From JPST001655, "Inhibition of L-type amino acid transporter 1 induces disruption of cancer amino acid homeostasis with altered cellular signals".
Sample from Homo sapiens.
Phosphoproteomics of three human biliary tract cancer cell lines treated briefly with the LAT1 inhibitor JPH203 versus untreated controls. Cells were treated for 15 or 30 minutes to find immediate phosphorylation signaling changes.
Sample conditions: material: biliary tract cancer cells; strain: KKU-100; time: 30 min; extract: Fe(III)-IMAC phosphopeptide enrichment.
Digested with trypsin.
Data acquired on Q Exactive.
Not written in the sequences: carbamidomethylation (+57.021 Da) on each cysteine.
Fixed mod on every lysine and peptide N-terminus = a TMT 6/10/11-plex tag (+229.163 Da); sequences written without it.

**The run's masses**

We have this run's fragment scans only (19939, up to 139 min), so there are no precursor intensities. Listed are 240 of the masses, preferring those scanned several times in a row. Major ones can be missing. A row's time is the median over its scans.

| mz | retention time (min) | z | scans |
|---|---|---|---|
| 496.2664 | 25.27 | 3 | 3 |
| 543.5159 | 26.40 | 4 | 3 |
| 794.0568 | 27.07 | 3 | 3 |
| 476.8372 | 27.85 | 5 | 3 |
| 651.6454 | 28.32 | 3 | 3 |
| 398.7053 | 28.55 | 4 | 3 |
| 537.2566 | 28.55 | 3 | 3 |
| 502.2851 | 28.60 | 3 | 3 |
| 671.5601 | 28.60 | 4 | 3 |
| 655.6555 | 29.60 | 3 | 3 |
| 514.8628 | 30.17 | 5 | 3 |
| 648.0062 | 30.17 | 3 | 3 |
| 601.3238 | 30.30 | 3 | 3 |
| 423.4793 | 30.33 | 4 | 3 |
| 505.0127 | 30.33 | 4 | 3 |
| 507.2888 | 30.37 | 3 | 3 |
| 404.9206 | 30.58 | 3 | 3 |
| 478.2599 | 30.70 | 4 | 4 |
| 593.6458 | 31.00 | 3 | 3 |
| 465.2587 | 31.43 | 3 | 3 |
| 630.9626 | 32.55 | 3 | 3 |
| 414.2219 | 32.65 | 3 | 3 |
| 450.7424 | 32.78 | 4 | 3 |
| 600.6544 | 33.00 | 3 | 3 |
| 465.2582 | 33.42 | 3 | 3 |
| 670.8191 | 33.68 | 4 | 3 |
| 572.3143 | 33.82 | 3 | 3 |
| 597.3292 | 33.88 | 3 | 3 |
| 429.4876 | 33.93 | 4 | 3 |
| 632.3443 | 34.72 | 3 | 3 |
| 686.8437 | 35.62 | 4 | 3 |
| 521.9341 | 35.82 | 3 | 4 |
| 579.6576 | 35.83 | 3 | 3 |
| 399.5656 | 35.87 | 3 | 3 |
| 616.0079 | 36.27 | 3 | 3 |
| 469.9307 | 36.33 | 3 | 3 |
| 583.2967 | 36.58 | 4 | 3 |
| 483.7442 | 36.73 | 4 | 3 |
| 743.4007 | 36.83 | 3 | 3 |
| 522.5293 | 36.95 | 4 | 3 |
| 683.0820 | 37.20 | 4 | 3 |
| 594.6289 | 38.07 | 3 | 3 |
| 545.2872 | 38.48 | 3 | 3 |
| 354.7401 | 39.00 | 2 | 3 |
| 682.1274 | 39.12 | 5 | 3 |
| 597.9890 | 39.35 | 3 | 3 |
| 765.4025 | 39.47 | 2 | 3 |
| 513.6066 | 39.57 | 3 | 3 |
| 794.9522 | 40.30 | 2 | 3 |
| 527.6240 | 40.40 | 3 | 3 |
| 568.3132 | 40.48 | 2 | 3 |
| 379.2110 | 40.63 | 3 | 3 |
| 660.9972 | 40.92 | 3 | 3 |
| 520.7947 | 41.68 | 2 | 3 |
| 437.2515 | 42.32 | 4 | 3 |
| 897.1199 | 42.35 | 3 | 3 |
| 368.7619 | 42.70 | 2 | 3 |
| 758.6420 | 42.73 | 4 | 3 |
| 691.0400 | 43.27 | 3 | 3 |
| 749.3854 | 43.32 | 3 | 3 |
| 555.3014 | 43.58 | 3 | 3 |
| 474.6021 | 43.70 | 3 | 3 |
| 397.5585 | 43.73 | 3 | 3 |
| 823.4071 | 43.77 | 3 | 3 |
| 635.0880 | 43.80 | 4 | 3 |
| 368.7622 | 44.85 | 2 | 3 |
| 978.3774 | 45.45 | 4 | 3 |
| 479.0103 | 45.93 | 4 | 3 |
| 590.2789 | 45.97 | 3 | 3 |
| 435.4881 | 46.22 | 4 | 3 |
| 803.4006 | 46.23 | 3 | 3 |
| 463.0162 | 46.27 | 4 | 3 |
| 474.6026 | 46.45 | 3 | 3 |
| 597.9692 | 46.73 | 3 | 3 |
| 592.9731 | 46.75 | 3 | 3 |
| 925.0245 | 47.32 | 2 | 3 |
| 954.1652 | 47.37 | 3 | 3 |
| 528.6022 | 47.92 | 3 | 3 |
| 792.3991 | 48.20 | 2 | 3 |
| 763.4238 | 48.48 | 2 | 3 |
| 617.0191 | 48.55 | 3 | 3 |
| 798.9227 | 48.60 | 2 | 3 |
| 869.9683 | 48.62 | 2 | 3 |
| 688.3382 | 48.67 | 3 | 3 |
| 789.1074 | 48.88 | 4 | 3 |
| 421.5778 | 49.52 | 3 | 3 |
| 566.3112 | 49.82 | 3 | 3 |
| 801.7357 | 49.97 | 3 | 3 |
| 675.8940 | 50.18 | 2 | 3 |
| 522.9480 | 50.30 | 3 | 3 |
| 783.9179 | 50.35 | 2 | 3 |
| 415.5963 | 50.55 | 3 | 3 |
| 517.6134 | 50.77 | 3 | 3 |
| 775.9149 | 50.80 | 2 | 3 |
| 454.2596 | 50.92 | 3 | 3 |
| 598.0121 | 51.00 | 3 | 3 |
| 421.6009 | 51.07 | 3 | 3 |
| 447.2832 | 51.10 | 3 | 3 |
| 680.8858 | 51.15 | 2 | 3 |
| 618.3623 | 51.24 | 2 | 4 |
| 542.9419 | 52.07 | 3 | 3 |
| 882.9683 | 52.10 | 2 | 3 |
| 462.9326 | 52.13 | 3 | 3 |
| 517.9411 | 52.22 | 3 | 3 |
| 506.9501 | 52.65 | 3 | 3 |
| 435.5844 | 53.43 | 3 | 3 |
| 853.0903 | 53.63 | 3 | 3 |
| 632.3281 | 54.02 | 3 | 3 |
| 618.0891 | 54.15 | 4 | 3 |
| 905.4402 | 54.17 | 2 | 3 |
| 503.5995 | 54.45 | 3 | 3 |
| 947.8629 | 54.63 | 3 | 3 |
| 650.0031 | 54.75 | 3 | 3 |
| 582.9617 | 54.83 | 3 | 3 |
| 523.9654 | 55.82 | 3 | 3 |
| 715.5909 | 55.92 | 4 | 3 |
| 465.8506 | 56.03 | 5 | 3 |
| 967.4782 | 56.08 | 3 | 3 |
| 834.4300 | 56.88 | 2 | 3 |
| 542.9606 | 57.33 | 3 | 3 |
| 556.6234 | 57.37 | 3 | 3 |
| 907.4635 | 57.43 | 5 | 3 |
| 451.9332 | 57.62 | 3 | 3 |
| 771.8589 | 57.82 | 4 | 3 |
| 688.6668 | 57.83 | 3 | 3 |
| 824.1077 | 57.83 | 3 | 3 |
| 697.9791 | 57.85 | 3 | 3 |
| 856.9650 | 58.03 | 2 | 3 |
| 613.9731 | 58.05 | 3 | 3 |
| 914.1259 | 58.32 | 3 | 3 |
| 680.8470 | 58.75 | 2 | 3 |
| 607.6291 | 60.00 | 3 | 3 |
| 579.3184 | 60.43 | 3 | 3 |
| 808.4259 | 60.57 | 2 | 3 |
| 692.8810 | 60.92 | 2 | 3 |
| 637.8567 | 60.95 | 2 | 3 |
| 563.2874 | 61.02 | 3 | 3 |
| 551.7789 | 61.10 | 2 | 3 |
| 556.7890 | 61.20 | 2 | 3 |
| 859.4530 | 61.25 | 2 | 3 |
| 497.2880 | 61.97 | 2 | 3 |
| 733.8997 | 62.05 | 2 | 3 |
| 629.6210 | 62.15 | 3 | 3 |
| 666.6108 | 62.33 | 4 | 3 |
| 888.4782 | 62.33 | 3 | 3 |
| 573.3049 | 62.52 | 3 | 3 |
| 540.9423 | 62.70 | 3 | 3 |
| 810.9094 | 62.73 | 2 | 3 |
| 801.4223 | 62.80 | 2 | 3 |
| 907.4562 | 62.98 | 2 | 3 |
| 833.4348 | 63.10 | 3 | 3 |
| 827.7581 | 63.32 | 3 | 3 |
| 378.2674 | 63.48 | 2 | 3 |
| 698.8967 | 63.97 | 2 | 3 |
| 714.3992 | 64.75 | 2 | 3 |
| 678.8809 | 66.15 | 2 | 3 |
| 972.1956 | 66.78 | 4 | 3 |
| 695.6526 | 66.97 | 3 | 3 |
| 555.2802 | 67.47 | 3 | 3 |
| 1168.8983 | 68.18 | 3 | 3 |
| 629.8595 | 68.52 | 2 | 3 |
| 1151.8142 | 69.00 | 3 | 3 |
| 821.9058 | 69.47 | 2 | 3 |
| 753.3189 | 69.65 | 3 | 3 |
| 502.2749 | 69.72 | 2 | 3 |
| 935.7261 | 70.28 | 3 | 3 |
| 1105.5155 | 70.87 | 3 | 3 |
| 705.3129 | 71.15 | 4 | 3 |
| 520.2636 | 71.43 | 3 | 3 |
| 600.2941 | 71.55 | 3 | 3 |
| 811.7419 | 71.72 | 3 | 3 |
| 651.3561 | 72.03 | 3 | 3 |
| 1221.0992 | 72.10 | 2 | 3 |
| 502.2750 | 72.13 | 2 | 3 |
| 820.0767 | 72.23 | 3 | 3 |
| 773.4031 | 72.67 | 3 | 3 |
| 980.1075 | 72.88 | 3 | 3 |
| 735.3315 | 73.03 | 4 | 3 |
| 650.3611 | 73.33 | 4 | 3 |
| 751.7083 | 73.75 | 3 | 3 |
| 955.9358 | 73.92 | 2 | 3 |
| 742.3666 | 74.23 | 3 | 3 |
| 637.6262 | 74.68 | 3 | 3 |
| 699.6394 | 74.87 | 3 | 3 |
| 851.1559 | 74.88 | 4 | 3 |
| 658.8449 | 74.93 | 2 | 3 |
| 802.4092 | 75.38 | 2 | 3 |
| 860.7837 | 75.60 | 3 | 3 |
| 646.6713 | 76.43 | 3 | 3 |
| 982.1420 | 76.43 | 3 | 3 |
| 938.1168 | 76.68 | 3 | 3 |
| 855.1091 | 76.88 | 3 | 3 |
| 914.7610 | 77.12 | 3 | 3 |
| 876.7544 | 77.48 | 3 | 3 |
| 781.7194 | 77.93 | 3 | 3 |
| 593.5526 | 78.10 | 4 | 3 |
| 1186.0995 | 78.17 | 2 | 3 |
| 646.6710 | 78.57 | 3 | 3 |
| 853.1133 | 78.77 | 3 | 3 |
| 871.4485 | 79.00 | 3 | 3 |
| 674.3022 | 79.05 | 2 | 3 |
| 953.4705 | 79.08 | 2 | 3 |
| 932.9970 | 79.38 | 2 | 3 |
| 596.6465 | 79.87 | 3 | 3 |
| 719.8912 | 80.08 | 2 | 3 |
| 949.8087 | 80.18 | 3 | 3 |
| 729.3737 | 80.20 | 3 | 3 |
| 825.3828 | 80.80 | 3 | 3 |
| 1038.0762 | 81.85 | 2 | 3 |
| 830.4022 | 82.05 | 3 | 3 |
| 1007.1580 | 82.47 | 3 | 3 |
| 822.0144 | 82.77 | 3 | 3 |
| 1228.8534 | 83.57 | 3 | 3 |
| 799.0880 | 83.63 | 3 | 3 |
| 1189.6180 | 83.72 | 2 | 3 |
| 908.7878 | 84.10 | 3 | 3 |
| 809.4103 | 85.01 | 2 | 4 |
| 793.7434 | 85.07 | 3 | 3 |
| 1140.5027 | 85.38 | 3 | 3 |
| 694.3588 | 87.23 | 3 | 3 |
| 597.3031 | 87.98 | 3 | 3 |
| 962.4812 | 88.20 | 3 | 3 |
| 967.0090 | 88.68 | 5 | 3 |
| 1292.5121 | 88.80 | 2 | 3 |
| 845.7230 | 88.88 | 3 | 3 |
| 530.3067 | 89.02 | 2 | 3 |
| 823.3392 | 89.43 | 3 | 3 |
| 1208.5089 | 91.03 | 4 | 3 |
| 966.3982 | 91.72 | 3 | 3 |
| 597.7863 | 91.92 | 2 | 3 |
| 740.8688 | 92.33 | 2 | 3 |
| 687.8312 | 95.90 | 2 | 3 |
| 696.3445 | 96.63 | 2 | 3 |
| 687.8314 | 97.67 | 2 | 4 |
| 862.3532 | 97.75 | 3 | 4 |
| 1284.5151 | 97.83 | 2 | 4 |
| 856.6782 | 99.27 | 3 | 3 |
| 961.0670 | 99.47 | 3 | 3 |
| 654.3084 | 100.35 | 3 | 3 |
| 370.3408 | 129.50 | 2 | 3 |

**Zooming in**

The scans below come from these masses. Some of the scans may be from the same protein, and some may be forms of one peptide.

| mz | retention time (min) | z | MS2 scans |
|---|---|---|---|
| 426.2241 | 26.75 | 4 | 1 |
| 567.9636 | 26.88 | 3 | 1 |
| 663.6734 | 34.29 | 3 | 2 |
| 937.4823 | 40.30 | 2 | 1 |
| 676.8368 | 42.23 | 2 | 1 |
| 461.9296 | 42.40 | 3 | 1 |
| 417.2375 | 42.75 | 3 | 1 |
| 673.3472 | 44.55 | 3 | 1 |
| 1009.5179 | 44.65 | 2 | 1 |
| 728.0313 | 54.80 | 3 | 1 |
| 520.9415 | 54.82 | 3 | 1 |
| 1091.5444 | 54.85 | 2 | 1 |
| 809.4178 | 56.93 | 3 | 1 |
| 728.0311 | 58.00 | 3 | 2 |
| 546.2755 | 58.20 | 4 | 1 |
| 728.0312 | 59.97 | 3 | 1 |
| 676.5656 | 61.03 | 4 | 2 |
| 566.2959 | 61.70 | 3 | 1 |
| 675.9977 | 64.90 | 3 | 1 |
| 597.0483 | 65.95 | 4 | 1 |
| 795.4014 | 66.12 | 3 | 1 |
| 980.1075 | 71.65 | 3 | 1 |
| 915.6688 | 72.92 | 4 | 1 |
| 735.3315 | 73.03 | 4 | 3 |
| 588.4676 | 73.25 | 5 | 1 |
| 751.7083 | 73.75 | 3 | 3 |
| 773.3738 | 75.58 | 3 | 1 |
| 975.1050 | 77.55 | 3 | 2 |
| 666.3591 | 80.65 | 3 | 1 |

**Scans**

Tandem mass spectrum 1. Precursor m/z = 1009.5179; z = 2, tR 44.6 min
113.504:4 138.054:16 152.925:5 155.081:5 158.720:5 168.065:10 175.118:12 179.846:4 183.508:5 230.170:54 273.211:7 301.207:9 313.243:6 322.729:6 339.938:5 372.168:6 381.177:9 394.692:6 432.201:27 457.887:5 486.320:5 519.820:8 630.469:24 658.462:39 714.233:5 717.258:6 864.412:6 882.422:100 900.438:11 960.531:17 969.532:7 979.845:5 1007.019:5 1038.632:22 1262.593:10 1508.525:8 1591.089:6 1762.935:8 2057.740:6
Ranked matches:
1. AKPPADPAAAAS[Phospho]PCR - 90%
Marked peaks: 882.422 is y9-H3PO4; 230.170 is cleaved tag; 658.462 is b2; 432.201 is y3; 630.469 is a2; 1038.632 is b6; 960.531 is precursor-H3PO4^2+; 175.118 is y1; 1262.593 is y13-H3PO4; 301.207 is b1; 381.177 is internal PPAD; 273.211 is a1

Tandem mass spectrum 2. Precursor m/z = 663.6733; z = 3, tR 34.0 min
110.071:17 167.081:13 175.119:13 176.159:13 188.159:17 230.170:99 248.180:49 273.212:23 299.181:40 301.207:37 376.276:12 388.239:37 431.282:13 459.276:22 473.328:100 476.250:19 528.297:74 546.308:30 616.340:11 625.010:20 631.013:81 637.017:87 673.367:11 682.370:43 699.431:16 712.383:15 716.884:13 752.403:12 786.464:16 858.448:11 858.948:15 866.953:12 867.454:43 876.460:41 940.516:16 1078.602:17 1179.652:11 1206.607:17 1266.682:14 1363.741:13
Ranked matches:
1. ASAS[Phospho]PSTSSTSSRPK - 70%
2. ASASPS[Phospho]TSSTSSRPK - 25%
Marked peaks for the first candidate: 473.328 is y2; 230.170 is cleaved tag; 631.013 is precursor-H3PO4^3+; 528.297 is b4-H3PO4; 682.370 is y11^2+; 388.239 is b2; 301.207 is b1; 273.212 is a1; 459.276 is b3; 1078.602 is y8; 786.464 is y5-NH3; 699.431 is y4-NH3; 712.383 is b6-H3PO4; 1266.682 is y10; 1363.741 is y11; 431.282 is a3; 716.884 is y12-H3PO4^2+; 752.403 is y13-H3PO4^2+; 376.276 is y1; 673.367 is y11-H2O^2+; 1179.652 is y9

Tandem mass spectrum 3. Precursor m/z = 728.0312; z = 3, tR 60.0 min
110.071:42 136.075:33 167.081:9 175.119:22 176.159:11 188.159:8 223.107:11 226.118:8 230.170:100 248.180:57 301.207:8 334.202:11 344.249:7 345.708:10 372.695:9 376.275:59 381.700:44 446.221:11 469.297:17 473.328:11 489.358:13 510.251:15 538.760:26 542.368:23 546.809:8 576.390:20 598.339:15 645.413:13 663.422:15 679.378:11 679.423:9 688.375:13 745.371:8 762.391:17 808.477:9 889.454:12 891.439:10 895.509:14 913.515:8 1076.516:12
Ranked matches:
1. RSSSDEQGLS[Phospho]YSSLK - 50%
2. RSSSDEQGLSYS[Phospho]SLK - 45%
Marked peaks for the first candidate: 230.170 is cleaved tag; 376.275 is y1; 381.700 is b5^2+; 136.075 is Y immonium; 538.760 is b8^2+; 576.390 is y3; 762.391 is b5; 510.251 is b7^2+; 663.422 is y4; 895.509 is y6-H3PO4; 645.413 is y4-H2O; 489.358 is y2; 1076.516 is b8; 446.221 is b6^2+; 891.439 is b6; 372.695 is b5-H2O^2+; 808.477 is y5-H2O; 745.371 is b5-NH3

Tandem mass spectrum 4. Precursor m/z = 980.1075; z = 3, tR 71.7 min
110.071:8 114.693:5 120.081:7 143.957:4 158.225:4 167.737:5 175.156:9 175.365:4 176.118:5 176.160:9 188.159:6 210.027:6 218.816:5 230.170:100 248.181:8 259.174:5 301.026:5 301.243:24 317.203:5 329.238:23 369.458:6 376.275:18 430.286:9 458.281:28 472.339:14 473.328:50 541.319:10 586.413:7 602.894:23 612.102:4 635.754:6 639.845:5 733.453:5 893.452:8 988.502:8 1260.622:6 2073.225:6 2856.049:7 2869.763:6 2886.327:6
Ranked matches:
1. VEM[Oxidation]Y[Phospho]S[Phospho]GSDDDDDFNKLPK - 35%
2. VEM[Oxidation]Y[Phospho]SGS[Phospho]DDDDDFNKLPK - 30%
3. VEM[Oxidation]YS[Phospho]GS[Phospho]DDDDDFNKLPK - 25%
Marked peaks for the first candidate: 230.170 is cleaved tag; 473.328 is y2; 458.281 is b2; 301.243 is a1; 602.894 is y6^2+; 329.238 is b1; 376.275 is y1; 472.339 is y4^2+; 541.319 is b3-CH4SO; 430.286 is a2; 586.413 is y3; 120.081 is F immonium

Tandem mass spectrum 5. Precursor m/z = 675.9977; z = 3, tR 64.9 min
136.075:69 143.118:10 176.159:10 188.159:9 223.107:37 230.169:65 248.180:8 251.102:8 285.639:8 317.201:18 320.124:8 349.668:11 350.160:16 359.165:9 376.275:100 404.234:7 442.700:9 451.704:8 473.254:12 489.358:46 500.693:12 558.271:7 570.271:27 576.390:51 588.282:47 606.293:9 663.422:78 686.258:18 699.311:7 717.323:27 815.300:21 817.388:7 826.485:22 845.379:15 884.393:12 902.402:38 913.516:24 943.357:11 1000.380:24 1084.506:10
Ranked matches:
1. SSS[Phospho]DEQGLSYSSLK - 90%
2. SS[Phospho]SDEQGLSYSSLK - 5%
Marked peaks for the first candidate: 376.275 is y1; 663.422 is y4; 136.075 is Y immonium; 230.169 is cleaved tag; 576.390 is y3; 588.282 is b4-H3PO4; 489.358 is y2; 902.402 is b7-H3PO4; 223.107 is internal SY-CO; 717.323 is b5-H3PO4; 1000.380 is b7; 913.516 is y6; 826.485 is y5; 815.300 is b5; 317.201 is b1; 686.258 is b4; 845.379 is b6-H3PO4; 473.254 is b3-H3PO4; 943.357 is b6; 251.102 is internal SY; 404.234 is b2

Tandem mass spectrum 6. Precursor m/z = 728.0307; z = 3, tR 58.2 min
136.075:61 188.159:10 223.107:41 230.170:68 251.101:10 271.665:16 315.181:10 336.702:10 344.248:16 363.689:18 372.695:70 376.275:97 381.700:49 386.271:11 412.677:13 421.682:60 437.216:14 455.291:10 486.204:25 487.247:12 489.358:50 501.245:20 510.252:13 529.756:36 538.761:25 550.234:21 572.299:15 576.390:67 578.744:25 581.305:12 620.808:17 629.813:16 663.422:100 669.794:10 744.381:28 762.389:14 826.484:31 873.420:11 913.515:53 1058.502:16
Relative to scan 5, this peptide measures about 156.10 Da heavier. The peaks in common include that scan's y1, y2, y3, y4, y5 and y6.
Ranked matches:
1. RS[Phospho]SSDEQGLSYSSLK - 60%
2. RSS[Phospho]SDEQGLSYSSLK - 35%
Marked peaks for the first candidate: 663.422 is y4; 376.275 is y1; 372.695 is b5-H3PO4^2+; 230.170 is cleaved tag; 576.390 is y3; 136.075 is Y immonium; 421.682 is b5^2+; 913.515 is y6; 489.358 is y2; 223.107 is internal SY-CO; 529.756 is b8-H3PO4^2+; 826.484 is y5; 744.381 is b5-H3PO4; 486.204 is b6^2+; 578.744 is b8^2+; 550.234 is b7^2+; 501.245 is b7-H3PO4^2+; 1058.502 is b8-H3PO4; 629.813 is b10-H3PO4^2+; 271.665 is b3-H3PO4^2+; 437.216 is b6-H3PO4^2+; 412.677 is b5-H2O^2+; 386.271 is b1; 873.420 is b6-H3PO4; 455.291 is b2-H3PO4; 251.101 is internal SY; 315.181 is b4-H3PO4^2+; 669.794 is b10-H2O^2+

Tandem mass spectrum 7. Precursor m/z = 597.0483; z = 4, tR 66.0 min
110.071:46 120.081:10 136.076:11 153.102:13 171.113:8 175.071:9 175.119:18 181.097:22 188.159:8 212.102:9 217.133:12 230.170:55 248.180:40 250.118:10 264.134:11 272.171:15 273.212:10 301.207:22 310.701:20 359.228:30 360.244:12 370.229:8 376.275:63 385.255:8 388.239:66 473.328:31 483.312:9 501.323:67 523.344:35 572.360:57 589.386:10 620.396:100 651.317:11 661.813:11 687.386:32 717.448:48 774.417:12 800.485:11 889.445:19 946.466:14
Ranked matches:
1. ASIAN[Deamidated]S[Phospho]DGPTAGSQTPPFK - 85%
Marked peaks: 620.396 is y3; 501.323 is b3; 388.239 is b2; 376.275 is y1; 572.360 is b4; 230.170 is cleaved tag; 717.448 is y4; 523.344 is y2; 687.386 is b5; 473.328 is a3; 359.228 is y4^2+; 301.207 is b1; 310.701 is y3^2+; 360.244 is a2; 800.485 is y5-H2O; 120.081 is F immonium; 273.212 is a1; 483.312 is b3-H2O; 370.229 is b2-H2O

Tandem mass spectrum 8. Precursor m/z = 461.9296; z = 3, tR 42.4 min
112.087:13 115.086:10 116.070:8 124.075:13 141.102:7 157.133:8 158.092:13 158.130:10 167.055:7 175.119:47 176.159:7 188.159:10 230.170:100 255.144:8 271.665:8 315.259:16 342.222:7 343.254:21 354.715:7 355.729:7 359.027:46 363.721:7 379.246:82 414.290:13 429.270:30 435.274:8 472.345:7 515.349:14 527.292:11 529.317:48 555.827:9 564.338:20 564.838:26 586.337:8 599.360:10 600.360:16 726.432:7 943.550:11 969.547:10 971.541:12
Ranked matches:
1. IADGS[Phospho]VKR - 99%
Marked peaks: 230.170 is cleaved tag; 379.246 is y5-H3PO4^2+; 529.317 is b3; 175.119 is y1; 429.270 is precursor-H3PO4^3+; 343.254 is b1; 315.259 is a1; 515.349 is y2-NH3; 414.290 is b2; 112.087 is R-NH3 immonium; 158.092 is y1-NH3; 943.550 is y7-H3PO4; 586.337 is b4

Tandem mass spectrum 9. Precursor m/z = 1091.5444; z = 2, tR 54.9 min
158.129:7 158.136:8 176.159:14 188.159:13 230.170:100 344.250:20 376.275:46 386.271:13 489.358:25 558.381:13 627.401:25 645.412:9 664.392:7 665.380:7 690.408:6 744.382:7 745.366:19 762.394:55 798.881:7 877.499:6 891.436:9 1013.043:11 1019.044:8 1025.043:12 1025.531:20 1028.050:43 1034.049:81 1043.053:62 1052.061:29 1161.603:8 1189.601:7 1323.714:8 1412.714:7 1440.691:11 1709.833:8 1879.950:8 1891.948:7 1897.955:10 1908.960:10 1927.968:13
Ranked matches:
1. RSSSDEQGLSYSS[Phospho]LK - 80%
2. RSSSDEQGLSYS[Phospho]SLK - 10%
Marked peaks for the first candidate: 230.170 is cleaved tag; 762.394 is b5; 376.275 is y1; 489.358 is y2; 745.366 is b5-NH3; 558.381 is y3-H3PO4; 386.271 is b1; 891.436 is b6; 645.412 is y4-H3PO4; 1161.603 is a9; 744.382 is b5-H2O; 1189.601 is b9

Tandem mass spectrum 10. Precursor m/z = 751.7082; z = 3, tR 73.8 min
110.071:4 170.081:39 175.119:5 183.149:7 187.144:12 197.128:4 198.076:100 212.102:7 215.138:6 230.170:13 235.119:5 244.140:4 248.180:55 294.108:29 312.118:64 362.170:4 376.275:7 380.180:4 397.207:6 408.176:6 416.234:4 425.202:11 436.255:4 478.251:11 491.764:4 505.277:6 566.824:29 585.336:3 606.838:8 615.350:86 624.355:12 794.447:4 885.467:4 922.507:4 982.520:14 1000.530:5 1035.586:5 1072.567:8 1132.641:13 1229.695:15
Ranked matches: none found

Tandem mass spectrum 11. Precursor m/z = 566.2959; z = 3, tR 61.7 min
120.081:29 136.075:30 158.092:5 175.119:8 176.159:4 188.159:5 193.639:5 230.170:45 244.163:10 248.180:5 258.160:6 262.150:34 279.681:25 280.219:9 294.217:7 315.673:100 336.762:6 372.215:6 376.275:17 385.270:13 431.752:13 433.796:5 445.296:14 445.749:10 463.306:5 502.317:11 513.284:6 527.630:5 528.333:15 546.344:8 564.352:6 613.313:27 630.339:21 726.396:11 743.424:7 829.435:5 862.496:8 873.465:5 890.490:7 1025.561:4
Ranked matches:
1. REDIFY[Phospho]TSK - 65%
2. REDIFYT[Phospho]SK - 25%
3. REDIFYTS[Phospho]K - 10%
Marked peaks for the first candidate: 315.673 is b3^2+; 230.170 is cleaved tag; 136.075 is Y immonium; 120.081 is F immonium; 613.313 is b3-NH3; 630.339 is b3; 376.275 is y1; 445.296 is y2-H2O; 726.396 is b4-NH3; 445.749 is b5^2+; 546.344 is y3-H2O; 862.496 is a5; 890.490 is b5; 743.424 is b4; 564.352 is y3; 372.215 is b4^2+; 258.160 is b2^2+; 463.306 is y2; 193.639 is b1^2+; 873.465 is b5-NH3

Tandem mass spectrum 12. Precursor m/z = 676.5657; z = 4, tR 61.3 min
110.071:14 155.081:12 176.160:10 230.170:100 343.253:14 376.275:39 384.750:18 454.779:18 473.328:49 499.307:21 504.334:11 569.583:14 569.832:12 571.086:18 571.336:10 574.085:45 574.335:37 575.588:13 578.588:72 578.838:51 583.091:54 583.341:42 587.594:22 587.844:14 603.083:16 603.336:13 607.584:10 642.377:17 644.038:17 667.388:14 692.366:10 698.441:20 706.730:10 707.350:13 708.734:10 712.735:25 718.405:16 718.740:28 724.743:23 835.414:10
Ranked matches: none found

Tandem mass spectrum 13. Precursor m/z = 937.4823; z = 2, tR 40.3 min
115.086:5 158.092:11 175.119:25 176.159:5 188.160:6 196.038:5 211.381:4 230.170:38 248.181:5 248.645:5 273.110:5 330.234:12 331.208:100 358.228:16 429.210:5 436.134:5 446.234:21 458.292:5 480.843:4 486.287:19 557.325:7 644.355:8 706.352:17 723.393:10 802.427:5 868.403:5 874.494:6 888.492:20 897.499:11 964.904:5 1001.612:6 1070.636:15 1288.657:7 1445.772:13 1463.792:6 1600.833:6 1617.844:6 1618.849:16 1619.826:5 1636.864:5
Ranked matches:
1. QQASKS[Phospho]PYN[Deamidated]GVR - 85%
Marked peaks: 331.208 is y3; 230.170 is cleaved tag; 175.119 is y1; 446.234 is y4; 888.492 is precursor-H3PO4^2+; 486.287 is b2; 706.352 is y6; 358.228 is b1; 1070.636 is b6-H3PO4; 1445.772 is b9-H3PO4; 330.234 is a1; 158.092 is y1-NH3; 723.393 is b9-H3PO4^2+; 644.355 is b4; 557.325 is b3; 1001.612 is b5; 429.210 is y4-NH3; 458.292 is a2

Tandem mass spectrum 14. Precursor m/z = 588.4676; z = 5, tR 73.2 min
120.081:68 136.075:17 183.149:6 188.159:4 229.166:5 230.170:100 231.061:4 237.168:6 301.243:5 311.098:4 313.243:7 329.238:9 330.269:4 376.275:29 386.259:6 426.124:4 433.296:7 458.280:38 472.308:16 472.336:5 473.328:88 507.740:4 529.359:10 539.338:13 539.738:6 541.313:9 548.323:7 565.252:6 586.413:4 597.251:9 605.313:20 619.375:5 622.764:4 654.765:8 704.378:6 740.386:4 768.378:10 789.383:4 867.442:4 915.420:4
Ranked matches:
1. VEM[Oxidation]YS[Phospho]GS[Phospho]DDDDDFNKLPK - 95%
Marked peaks: 230.170 is cleaved tag; 473.328 is y2; 120.081 is F immonium; 458.280 is b2; 376.275 is y1; 605.313 is b3; 136.075 is Y immonium; 472.308 is internal NK; 768.378 is b4; 529.359 is y5^2+; 541.313 is b3-CH4SO; 329.238 is b1; 237.168 is y2^2+; 704.378 is b4-CH4SO; 472.336 is y4^2+; 301.243 is a1; 619.375 is internal FNK; 231.061 is internal DD; 740.386 is a4; 586.413 is y3

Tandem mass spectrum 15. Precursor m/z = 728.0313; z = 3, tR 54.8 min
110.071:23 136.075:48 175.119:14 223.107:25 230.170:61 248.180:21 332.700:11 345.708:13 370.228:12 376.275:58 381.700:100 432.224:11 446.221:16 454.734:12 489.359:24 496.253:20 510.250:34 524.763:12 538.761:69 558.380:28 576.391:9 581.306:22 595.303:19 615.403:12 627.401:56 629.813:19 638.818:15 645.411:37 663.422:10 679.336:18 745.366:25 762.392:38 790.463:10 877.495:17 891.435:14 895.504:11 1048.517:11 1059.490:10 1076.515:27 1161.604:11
Ranked matches:
1. RSSSDEQGLS[Phospho]YSSLK - 50%
2. RSSSDEQGLSYS[Phospho]SLK - 35%
3. RSSSDEQGLSYSS[Phospho]LK - 10%
Marked peaks for the first candidate: 381.700 is b5^2+; 538.761 is b8^2+; 230.170 is cleaved tag; 376.275 is y1; 136.075 is Y immonium; 762.392 is b5; 645.411 is y4-H2O; 510.250 is b7^2+; 558.380 is y3-H2O; 1076.515 is b8; 745.366 is b5-NH3; 489.359 is y2; 629.813 is b10-H3PO4^2+; 595.303 is b9^2+; 446.221 is b6^2+; 891.435 is b6; 1048.517 is a8; 895.504 is y6-H3PO4; 663.422 is y4; 1059.490 is b8-NH3; 576.391 is y3

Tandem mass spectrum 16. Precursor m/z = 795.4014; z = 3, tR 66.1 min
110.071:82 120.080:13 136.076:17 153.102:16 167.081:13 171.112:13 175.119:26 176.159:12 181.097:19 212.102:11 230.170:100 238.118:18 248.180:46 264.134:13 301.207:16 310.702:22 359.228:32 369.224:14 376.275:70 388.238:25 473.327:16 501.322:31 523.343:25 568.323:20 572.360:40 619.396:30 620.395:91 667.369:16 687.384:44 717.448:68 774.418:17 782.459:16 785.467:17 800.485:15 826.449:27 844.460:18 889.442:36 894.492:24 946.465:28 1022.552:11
Compared with scan 7, the neutral mass is about 0.98 Da lighter. Recurring here: that scan's b3, b4, y1, y2, y3, y3^2+, y4 and y4^2+.
Ranked matches:
1. ASIANSDGPTAGSQT[Phospho]PPFK - 65%
2. ASIANS[Phospho]DGPTAGSQTPPFK - 25%
Marked peaks for the first candidate: 230.170 is cleaved tag; 620.395 is y3; 376.275 is y1; 717.448 is y4; 572.360 is b4; 359.228 is y4^2+; 501.322 is b3; 523.343 is y2; 388.238 is b2; 310.702 is y3^2+; 301.207 is b1; 473.327 is a3; 800.485 is y5-H3PO4; 120.080 is F immonium

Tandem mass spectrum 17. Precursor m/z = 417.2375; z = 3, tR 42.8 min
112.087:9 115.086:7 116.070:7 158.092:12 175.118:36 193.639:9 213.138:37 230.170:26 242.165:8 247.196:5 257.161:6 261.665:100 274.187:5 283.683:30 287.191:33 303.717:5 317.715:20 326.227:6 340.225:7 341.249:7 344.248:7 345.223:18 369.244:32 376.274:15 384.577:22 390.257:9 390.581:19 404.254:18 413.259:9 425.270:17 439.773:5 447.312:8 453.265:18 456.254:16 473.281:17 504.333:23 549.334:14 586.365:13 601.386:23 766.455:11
Ranked matches:
1. RPT[Phospho]LQAVR - 99%
Marked peaks: 175.118 is y1; 283.683 is b3-H3PO4^2+; 230.170 is cleaved tag; 384.577 is precursor-H3PO4^3+; 345.223 is y3; 404.254 is b5-H3PO4^2+; 473.281 is y4; 456.254 is y4-NH3; 586.365 is y5; 158.092 is y1-NH3; 766.455 is y7-H3PO4; 193.639 is b1^2+; 112.087 is R-NH3 immonium; 242.165 is b2^2+; 340.225 is b4-H3PO4^2+; 257.161 is y2-NH3; 274.187 is y2; 439.773 is b6-H3PO4^2+

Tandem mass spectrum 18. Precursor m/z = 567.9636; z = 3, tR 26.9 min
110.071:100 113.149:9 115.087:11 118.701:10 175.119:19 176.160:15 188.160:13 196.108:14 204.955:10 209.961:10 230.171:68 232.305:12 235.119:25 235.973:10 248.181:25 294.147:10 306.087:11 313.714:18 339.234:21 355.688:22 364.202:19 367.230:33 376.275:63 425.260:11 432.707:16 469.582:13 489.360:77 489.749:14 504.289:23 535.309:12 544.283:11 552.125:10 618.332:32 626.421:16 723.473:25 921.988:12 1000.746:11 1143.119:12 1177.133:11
Ranked matches:
1. HHNHGS[Phospho]PHLK - 99%
Marked peaks: 110.071 is H immonium; 489.360 is y2; 230.171 is cleaved tag; 376.275 is y1; 367.230 is b1; 618.332 is b3; 723.473 is y4; 235.119 is internal PH; 504.289 is b2; 339.234 is a1; 313.714 is y3^2+; 626.421 is y3; 489.749 is b7-H3PO4^2+; 535.309 is precursor-H3PO4^3+; 425.260 is y6-H3PO4^2+

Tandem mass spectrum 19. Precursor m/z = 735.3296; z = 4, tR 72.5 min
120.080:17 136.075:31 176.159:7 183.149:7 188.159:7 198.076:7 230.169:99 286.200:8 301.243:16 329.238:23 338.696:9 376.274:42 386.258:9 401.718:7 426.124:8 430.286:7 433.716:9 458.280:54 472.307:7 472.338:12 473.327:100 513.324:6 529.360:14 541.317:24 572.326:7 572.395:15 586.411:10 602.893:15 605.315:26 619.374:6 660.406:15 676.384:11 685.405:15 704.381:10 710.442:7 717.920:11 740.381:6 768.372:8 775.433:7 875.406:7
The same neutral mass as scan 14, in a different charge state. Shared peaks include that scan's b2, b3, b4, y1, y2, y3, y4^2+ and y5^2+.
Ranked matches:
1. VEM[Oxidation]YS[Phospho]GS[Phospho]DDDDDFNKLPK - 85%
2. VEM[Oxidation]Y[Phospho]S[Phospho]GSDDDDDFNKLPK - 5%
3. VEM[Oxidation]Y[Phospho]SGS[Phospho]DDDDDFNKLPK - 5%
Marked peaks for the first candidate: 473.327 is y2; 230.169 is cleaved tag; 458.280 is b2; 376.274 is y1; 136.075 is Y immonium; 605.315 is b3; 541.317 is b3-CH4SO; 329.238 is b1; 120.080 is F immonium; 301.243 is a1; 660.406 is y7^2+; 602.893 is y6^2+; 529.360 is y5^2+; 472.338 is y4^2+; 717.920 is y8^2+; 704.381 is b4-CH4SO; 586.411 is y3; 768.372 is b4; 472.307 is internal NK; 775.433 is y9^2+; 430.286 is a2; 619.374 is internal FNK; 740.381 is a4

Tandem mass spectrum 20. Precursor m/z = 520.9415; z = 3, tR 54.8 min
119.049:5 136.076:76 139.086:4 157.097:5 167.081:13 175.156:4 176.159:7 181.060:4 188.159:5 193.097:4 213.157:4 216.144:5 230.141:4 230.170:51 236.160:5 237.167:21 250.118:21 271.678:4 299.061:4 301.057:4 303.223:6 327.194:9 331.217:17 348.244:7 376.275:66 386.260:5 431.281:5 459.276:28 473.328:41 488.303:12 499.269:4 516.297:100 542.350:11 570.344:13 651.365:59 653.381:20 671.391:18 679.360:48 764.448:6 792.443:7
Ranked matches:
1. TQGYLES[Phospho]PK - 99%
Marked peaks: 516.297 is b3; 136.076 is Y immonium; 376.275 is y1; 651.365 is a4; 230.170 is cleaved tag; 679.360 is b4; 473.328 is y2; 459.276 is b2; 237.167 is y2^2+; 671.391 is y4-H3PO4; 331.217 is b1; 488.303 is a3; 542.350 is y3-H3PO4; 792.443 is b5; 303.223 is a1; 764.448 is a5; 431.281 is a2; 271.678 is y3-H3PO4^2+; 499.269 is b3-NH3

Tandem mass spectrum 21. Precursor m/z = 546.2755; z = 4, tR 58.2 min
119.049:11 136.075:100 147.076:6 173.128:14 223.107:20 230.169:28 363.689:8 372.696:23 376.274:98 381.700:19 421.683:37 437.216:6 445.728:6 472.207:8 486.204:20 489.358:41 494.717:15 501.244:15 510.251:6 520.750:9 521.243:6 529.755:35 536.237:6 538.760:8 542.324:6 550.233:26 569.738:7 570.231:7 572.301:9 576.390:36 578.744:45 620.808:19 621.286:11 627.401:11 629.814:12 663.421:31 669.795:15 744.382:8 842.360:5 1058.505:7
Ranked matches:
1. RSS[Phospho]SDEQGLSYSSLK - 40%
2. RS[Phospho]SSDEQGLSYSSLK - 35%
3. RSSS[Phospho]DEQGLSYSSLK - 20%
Marked peaks for the first candidate: 136.075 is Y immonium; 376.274 is y1; 578.744 is b8^2+; 489.358 is y2; 421.683 is b5^2+; 576.390 is y3; 529.755 is b8-H3PO4^2+; 663.421 is y4; 230.169 is cleaved tag; 550.233 is b7^2+; 372.696 is b5-H3PO4^2+; 486.204 is b6^2+; 669.795 is b10-H2O^2+; 501.244 is b7-H3PO4^2+; 629.814 is b10-H3PO4^2+; 744.382 is b5-H3PO4; 570.231 is b8-NH3^2+; 569.738 is b8-H2O^2+; 1058.505 is b8-H3PO4; 437.216 is b6-H3PO4^2+; 842.360 is b5

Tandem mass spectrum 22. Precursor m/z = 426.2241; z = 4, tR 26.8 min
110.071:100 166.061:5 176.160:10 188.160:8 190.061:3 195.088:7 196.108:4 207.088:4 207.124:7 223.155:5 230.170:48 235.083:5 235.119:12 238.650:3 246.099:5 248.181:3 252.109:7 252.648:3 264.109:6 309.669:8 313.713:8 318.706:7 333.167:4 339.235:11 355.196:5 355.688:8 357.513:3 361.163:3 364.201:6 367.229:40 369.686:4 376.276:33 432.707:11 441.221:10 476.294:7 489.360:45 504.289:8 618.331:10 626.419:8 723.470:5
The same neutral mass as scan 18, at another charge and at about the same time. Shared peaks include that scan's b1, b2, b3, y1, y2, y3, y3^2+ and y4.
Ranked matches:
1. HHNHGS[Phospho]PHLK - 99%
Marked peaks: 110.071 is H immonium; 230.170 is cleaved tag; 489.360 is y2; 367.229 is b1; 376.276 is y1; 235.119 is internal PH; 339.235 is a1; 618.331 is b3; 441.221 is b6-H3PO4^2+; 626.419 is y3; 313.713 is y3^2+; 504.289 is b2; 309.669 is b3^2+; 207.124 is internal PH-CO; 252.109 is internal HN; 195.088 is internal HG; 476.294 is a2; 723.470 is y4; 369.686 is b4-NH3^2+; 252.648 is b2^2+

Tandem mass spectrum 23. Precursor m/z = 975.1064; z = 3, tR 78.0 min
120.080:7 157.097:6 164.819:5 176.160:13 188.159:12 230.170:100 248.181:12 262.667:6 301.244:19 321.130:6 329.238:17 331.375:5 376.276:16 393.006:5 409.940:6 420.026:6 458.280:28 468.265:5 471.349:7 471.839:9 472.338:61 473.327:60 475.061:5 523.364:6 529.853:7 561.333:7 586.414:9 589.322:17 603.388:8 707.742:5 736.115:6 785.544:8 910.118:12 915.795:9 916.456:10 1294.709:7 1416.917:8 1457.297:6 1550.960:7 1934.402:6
Against scan 19, this peptide measures about 14.99 Da lighter. Recurring here: scan 19's b1, b2, y1, y2, y3 and y4^2+.
Ranked matches:
1. VEMY[Phospho]S[Phospho]GSDDDDDFN[Deamidated]KLPK - 75%
2. VEMYS[Phospho]GS[Phospho]DDDDDFNKLPK at M+1 - 5%
Marked peaks for the first candidate: 230.170 is cleaved tag; 472.338 is y4^2+; 473.327 is y2; 458.280 is b2; 301.244 is a1; 329.238 is b1; 589.322 is b3; 376.276 is y1; 586.414 is y3; 603.388 is y6^2+; 120.080 is F immonium; 471.349 is internal KL; 529.853 is y5^2+; 561.333 is a3

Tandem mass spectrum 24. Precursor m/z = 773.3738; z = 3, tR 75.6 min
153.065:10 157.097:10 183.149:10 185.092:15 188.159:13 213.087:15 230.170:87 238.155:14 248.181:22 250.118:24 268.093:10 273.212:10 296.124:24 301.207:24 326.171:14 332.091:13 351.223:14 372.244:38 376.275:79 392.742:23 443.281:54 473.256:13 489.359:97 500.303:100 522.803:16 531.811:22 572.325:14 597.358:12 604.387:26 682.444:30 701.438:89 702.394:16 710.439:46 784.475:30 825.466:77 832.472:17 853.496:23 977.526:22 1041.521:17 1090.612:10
Ranked matches:
1. AAAGPLDM[Oxidation]S[Phospho]LPST[Phospho]PDIK - 60%
2. AAAGPLDM[Oxidation]SLPS[Phospho]T[Phospho]PDIK - 40%
Marked peaks for the first candidate: 500.303 is b4; 489.359 is y2; 701.438 is y4; 230.170 is cleaved tag; 376.275 is y1; 825.466 is b7; 443.281 is b3; 710.439 is b6; 372.244 is b2; 682.444 is a6; 784.475 is y5-H3PO4; 604.387 is y3; 301.207 is b1; 392.742 is y5-H3PO4^2+; 1041.521 is b9-H3PO4; 213.087 is internal PD; 185.092 is internal PS; 351.223 is y4^2+; 326.171 is internal PLD; 597.358 is b5; 273.212 is a1; 157.097 is internal PS-CO

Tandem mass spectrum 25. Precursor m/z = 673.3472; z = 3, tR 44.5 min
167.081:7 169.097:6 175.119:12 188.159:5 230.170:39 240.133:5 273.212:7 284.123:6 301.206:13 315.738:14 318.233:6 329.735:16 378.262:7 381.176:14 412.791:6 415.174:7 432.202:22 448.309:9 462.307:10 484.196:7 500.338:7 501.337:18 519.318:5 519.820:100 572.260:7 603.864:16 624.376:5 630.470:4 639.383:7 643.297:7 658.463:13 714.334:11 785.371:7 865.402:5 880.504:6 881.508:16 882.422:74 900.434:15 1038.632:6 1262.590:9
The same neutral mass as scan 1, in a different charge state and at about the same time. The peaks in common include that scan's b1, b2, b6, y1 and y3.
Ranked matches:
1. AKPPADPAAAAS[Phospho]PCR - 99%
Marked peaks: 519.820 is b6^2+; 882.422 is y9-H3PO4; 230.170 is cleaved tag; 432.202 is y3; 603.864 is b8^2+; 329.735 is b2^2+; 381.176 is internal PPAD; 658.463 is b2; 301.206 is b1; 175.119 is y1; 714.334 is y7-H3PO4; 462.307 is b5^2+; 1262.590 is y13-H3PO4; 785.371 is y8-H3PO4; 639.383 is b9^2+; 643.297 is y6-H3PO4; 273.212 is a1; 378.262 is b3^2+; 415.174 is y3-NH3; 572.260 is y5-H3PO4; 169.097 is internal PA; 284.123 is internal PAD; 1038.632 is b6; 240.133 is internal PAA; 630.470 is a2

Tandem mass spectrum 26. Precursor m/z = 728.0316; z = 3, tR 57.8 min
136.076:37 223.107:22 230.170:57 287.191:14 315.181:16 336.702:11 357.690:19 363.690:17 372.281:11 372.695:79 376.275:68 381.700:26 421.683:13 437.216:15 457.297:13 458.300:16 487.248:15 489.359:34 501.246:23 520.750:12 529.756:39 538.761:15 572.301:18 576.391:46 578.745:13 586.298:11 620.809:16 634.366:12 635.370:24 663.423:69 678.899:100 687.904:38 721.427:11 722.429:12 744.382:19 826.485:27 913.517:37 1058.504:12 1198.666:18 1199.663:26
Relative to scan 5, the neutral mass is about 156.10 Da heavier. The peaks in common include scan 5's y1, y2, y3, y4, y5 and y6.
Ranked matches:
1. RSSS[Phospho]DEQGLSYSSLK - 55%
2. RSS[Phospho]SDEQGLSYSSLK - 25%
3. RS[Phospho]SSDEQGLSYSSLK - 15%
Marked peaks for the first candidate: 372.695 is b5-H3PO4^2+; 663.423 is y4; 376.275 is y1; 230.170 is cleaved tag; 576.391 is y3; 529.756 is b8-H3PO4^2+; 913.517 is y6; 136.076 is Y immonium; 489.359 is y2; 826.485 is y5; 501.246 is b7-H3PO4^2+; 744.382 is b5-H3PO4; 315.181 is b4-H3PO4^2+; 437.216 is b6-H3PO4^2+; 421.683 is b5^2+; 578.745 is b8^2+; 1058.504 is b8-H3PO4; 586.298 is b9-H3PO4^2+

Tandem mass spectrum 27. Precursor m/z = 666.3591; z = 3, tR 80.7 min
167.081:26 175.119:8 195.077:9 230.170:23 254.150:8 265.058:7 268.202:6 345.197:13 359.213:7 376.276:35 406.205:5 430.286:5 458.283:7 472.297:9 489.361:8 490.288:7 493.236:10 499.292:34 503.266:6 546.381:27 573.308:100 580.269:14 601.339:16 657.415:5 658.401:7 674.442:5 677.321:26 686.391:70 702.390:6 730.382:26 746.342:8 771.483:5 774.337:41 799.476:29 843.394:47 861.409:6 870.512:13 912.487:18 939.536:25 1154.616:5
Ranked matches:
1. ELEELS[Phospho]LEAQGIK - 99%
Marked peaks: 376.276 is y1; 546.381 is y3; 730.382 is b4; 230.170 is cleaved tag; 912.487 is b6-H3PO4; 601.339 is b3; 472.297 is b2; 489.361 is y2; 359.213 is b1; 702.390 is a4; 674.442 is y4; 657.415 is y4-NH3

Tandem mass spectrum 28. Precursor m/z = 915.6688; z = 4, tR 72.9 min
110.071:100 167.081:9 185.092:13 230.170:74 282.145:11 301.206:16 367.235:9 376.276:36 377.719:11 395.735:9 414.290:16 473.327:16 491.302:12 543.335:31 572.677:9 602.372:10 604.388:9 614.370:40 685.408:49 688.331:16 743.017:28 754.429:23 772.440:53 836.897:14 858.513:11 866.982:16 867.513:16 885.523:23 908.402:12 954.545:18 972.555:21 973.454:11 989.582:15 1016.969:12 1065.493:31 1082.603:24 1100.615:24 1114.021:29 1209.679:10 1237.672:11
Ranked matches:
1. ALEAASLSQHPPS[Phospho]LCISDS[Phospho]EEEEEERK - 55%
2. ALEAASLSQHPPSLCIS[Phospho]DS[Phospho]EEEEEERK - 35%
Marked peaks for the first candidate: 110.071 is H immonium; 230.170 is cleaved tag; 772.440 is b6; 685.408 is b5; 614.370 is b4; 376.276 is y1; 543.335 is b3; 1082.603 is b9-H2O; 1100.615 is b9; 754.429 is b6-H2O; 885.523 is b7; 972.555 is b8; 954.545 is b8-H2O; 301.206 is b1; 688.331 is y9-H3PO4^2+; 414.290 is b2; 867.513 is b7-H2O; 1237.672 is b10; 1209.679 is a10; 395.735 is y4^2+

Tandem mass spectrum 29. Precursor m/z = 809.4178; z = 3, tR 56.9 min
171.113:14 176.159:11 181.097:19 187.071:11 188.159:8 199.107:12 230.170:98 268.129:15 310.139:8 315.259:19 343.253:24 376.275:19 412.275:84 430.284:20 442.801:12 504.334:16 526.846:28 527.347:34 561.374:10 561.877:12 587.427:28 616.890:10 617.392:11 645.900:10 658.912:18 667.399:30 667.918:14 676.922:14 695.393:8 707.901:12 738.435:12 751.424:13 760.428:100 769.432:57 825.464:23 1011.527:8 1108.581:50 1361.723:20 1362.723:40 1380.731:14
Ranked matches: unknown

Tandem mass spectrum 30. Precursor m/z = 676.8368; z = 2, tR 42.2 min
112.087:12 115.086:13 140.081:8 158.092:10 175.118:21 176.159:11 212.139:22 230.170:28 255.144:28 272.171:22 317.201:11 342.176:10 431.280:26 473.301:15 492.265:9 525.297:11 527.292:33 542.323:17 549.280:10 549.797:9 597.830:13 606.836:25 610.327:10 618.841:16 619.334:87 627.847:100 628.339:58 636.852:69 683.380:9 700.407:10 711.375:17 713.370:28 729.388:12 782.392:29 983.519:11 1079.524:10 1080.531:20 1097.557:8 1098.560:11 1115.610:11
Ranked matches:
1. SRS[Phospho]WPASPR - 99%
Marked peaks: 627.847 is precursor-H3PO4^2+; 527.292 is y5; 782.392 is y7-H3PO4; 230.170 is cleaved tag; 255.144 is y2-NH3; 713.370 is y6; 272.171 is y2; 175.118 is y1; 542.323 is b3-H3PO4; 473.301 is b2; 112.087 is R-NH3 immonium; 983.519 is b7-H3PO4; 317.201 is b1; 158.092 is y1-NH3; 342.176 is y3-NH3; 492.265 is b7-H3PO4^2+

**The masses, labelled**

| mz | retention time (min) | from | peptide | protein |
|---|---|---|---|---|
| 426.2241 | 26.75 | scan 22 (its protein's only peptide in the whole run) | HHNHGS[Phospho]PHLK | CCNL1 (rests on one peptide) |
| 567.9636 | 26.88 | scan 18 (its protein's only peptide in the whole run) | HHNHGS[Phospho]PHLK | CCNL1 (rests on one peptide) |
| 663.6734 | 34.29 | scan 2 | ASAS[Phospho]PSTSSTSSRPK (site uncertain) | PHACTR2 |
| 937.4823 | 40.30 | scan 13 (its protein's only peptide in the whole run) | QQASKS[Phospho]PYN[Deamidated]GVR | CCNL1 (rests on one peptide) |
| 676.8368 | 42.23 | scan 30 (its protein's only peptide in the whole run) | SRS[Phospho]WPASPR | PTOV1 (rests on one peptide) |
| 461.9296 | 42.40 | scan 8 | IADGS[Phospho]VKR | AKR1C1 (or a close relative) |
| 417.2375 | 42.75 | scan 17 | RPT[Phospho]LQAVR | ARHGAP12 |
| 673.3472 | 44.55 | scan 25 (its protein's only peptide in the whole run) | AKPPADPAAAAS[Phospho]PCR | EGLN1 (rests on one peptide) |
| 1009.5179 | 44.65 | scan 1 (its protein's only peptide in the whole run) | AKPPADPAAAAS[Phospho]PCR | EGLN1 (rests on one peptide) |
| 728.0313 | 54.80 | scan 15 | RSSSDEQGLS[Phospho]YSSLK (site uncertain) | IL1RAP |
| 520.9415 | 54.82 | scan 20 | TQGYLES[Phospho]PK | ATF7 |
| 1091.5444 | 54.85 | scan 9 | RSSSDEQGLSYSS[Phospho]LK (site uncertain) | IL1RAP |
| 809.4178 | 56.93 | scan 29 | unknown | - |
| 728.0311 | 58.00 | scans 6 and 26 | RS[Phospho]SSDEQGLSYSSLK (site uncertain) | IL1RAP |
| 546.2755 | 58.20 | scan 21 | RSS[Phospho]SDEQGLSYSSLK (site uncertain) | IL1RAP |
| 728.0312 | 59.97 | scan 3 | RSSSDEQGLS[Phospho]YSSLK (site uncertain) | IL1RAP |
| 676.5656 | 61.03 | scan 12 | unknown | - |
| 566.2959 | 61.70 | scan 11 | REDIFY[Phospho]TSK (site uncertain) | AKR1C1 (or a close relative) |
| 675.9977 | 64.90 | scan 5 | SSS[Phospho]DEQGLSYSSLK (site uncertain) | IL1RAP |
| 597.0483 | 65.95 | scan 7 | ASIAN[Deamidated]S[Phospho]DGPTAGSQTPPFK | PHACTR2 |
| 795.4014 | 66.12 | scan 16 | ASIANSDGPTAGSQT[Phospho]PPFK (site uncertain) | PHACTR2 |
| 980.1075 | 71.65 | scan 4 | VEM[Oxidation]Y[Phospho]S[Phospho]GSDDDDDFNKLPK (site uncertain) | EIF5B |
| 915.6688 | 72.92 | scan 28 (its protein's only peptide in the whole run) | ALEAASLSQHPPS[Phospho]LCISDS[Phospho]EEEEEERK (site uncertain) | RRP8 (rests on one peptide) |
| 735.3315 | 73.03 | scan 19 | VEM[Oxidation]YS[Phospho]GS[Phospho]DDDDDFNKLPK (site uncertain) | EIF5B |
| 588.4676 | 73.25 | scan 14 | VEM[Oxidation]YS[Phospho]GS[Phospho]DDDDDFNKLPK | EIF5B |
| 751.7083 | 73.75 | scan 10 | unknown | - |
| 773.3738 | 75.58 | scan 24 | AAAGPLDM[Oxidation]S[Phospho]LPST[Phospho]PDIK (site uncertain) | ATF7 |
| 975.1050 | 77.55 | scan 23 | VEMY[Phospho]S[Phospho]GSDDDDDFN[Deamidated]KLPK (uncertain) | EIF5B, if the peptide is right |
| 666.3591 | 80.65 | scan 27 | ELEELS[Phospho]LEAQGIK | EIF5B |

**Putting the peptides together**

- Scans 2, 7 and 16: 2 peptides of Phosphatase and actin regulator 2 (PHACTR2, O75167). These scans cover residues 11-29 and 234-248 of its 634 residues.
- Scans 3, 5, 6, 9, 15, 21 and 26: 2 peptides of Interleukin-1 receptor accessory protein (IL1RAP, Q9NPH3). These scans cover residues 554-568 of its 570 residues.
- Scans 4, 14, 19 and 27: 2 peptides of Eukaryotic translation initiation factor 5B (EIF5B, O60841). These scans cover residues 61-73 and 131-148 of its 1220 residues. Scan 23 may belong here too.
- Scans 8 and 11: 2 peptides of Aldo-keto reductase family 1 member C1 (AKR1C1, Q04828). These scans cover residues 69-84 of its 323 residues. Each could also come from a close relative.
- Scans 13, 18 and 22: 2 peptides of Cyclin-L1 (CCNL1, Q9UK58). These scans cover residues 369-380 and 440-449 of its 526 residues.
- Scans 20 and 24: 2 peptides of Cyclic AMP-dependent transcription factor ATF-7 (ATF7, P17544). These scans cover residues 89-105 and 407-415 of its 483 residues.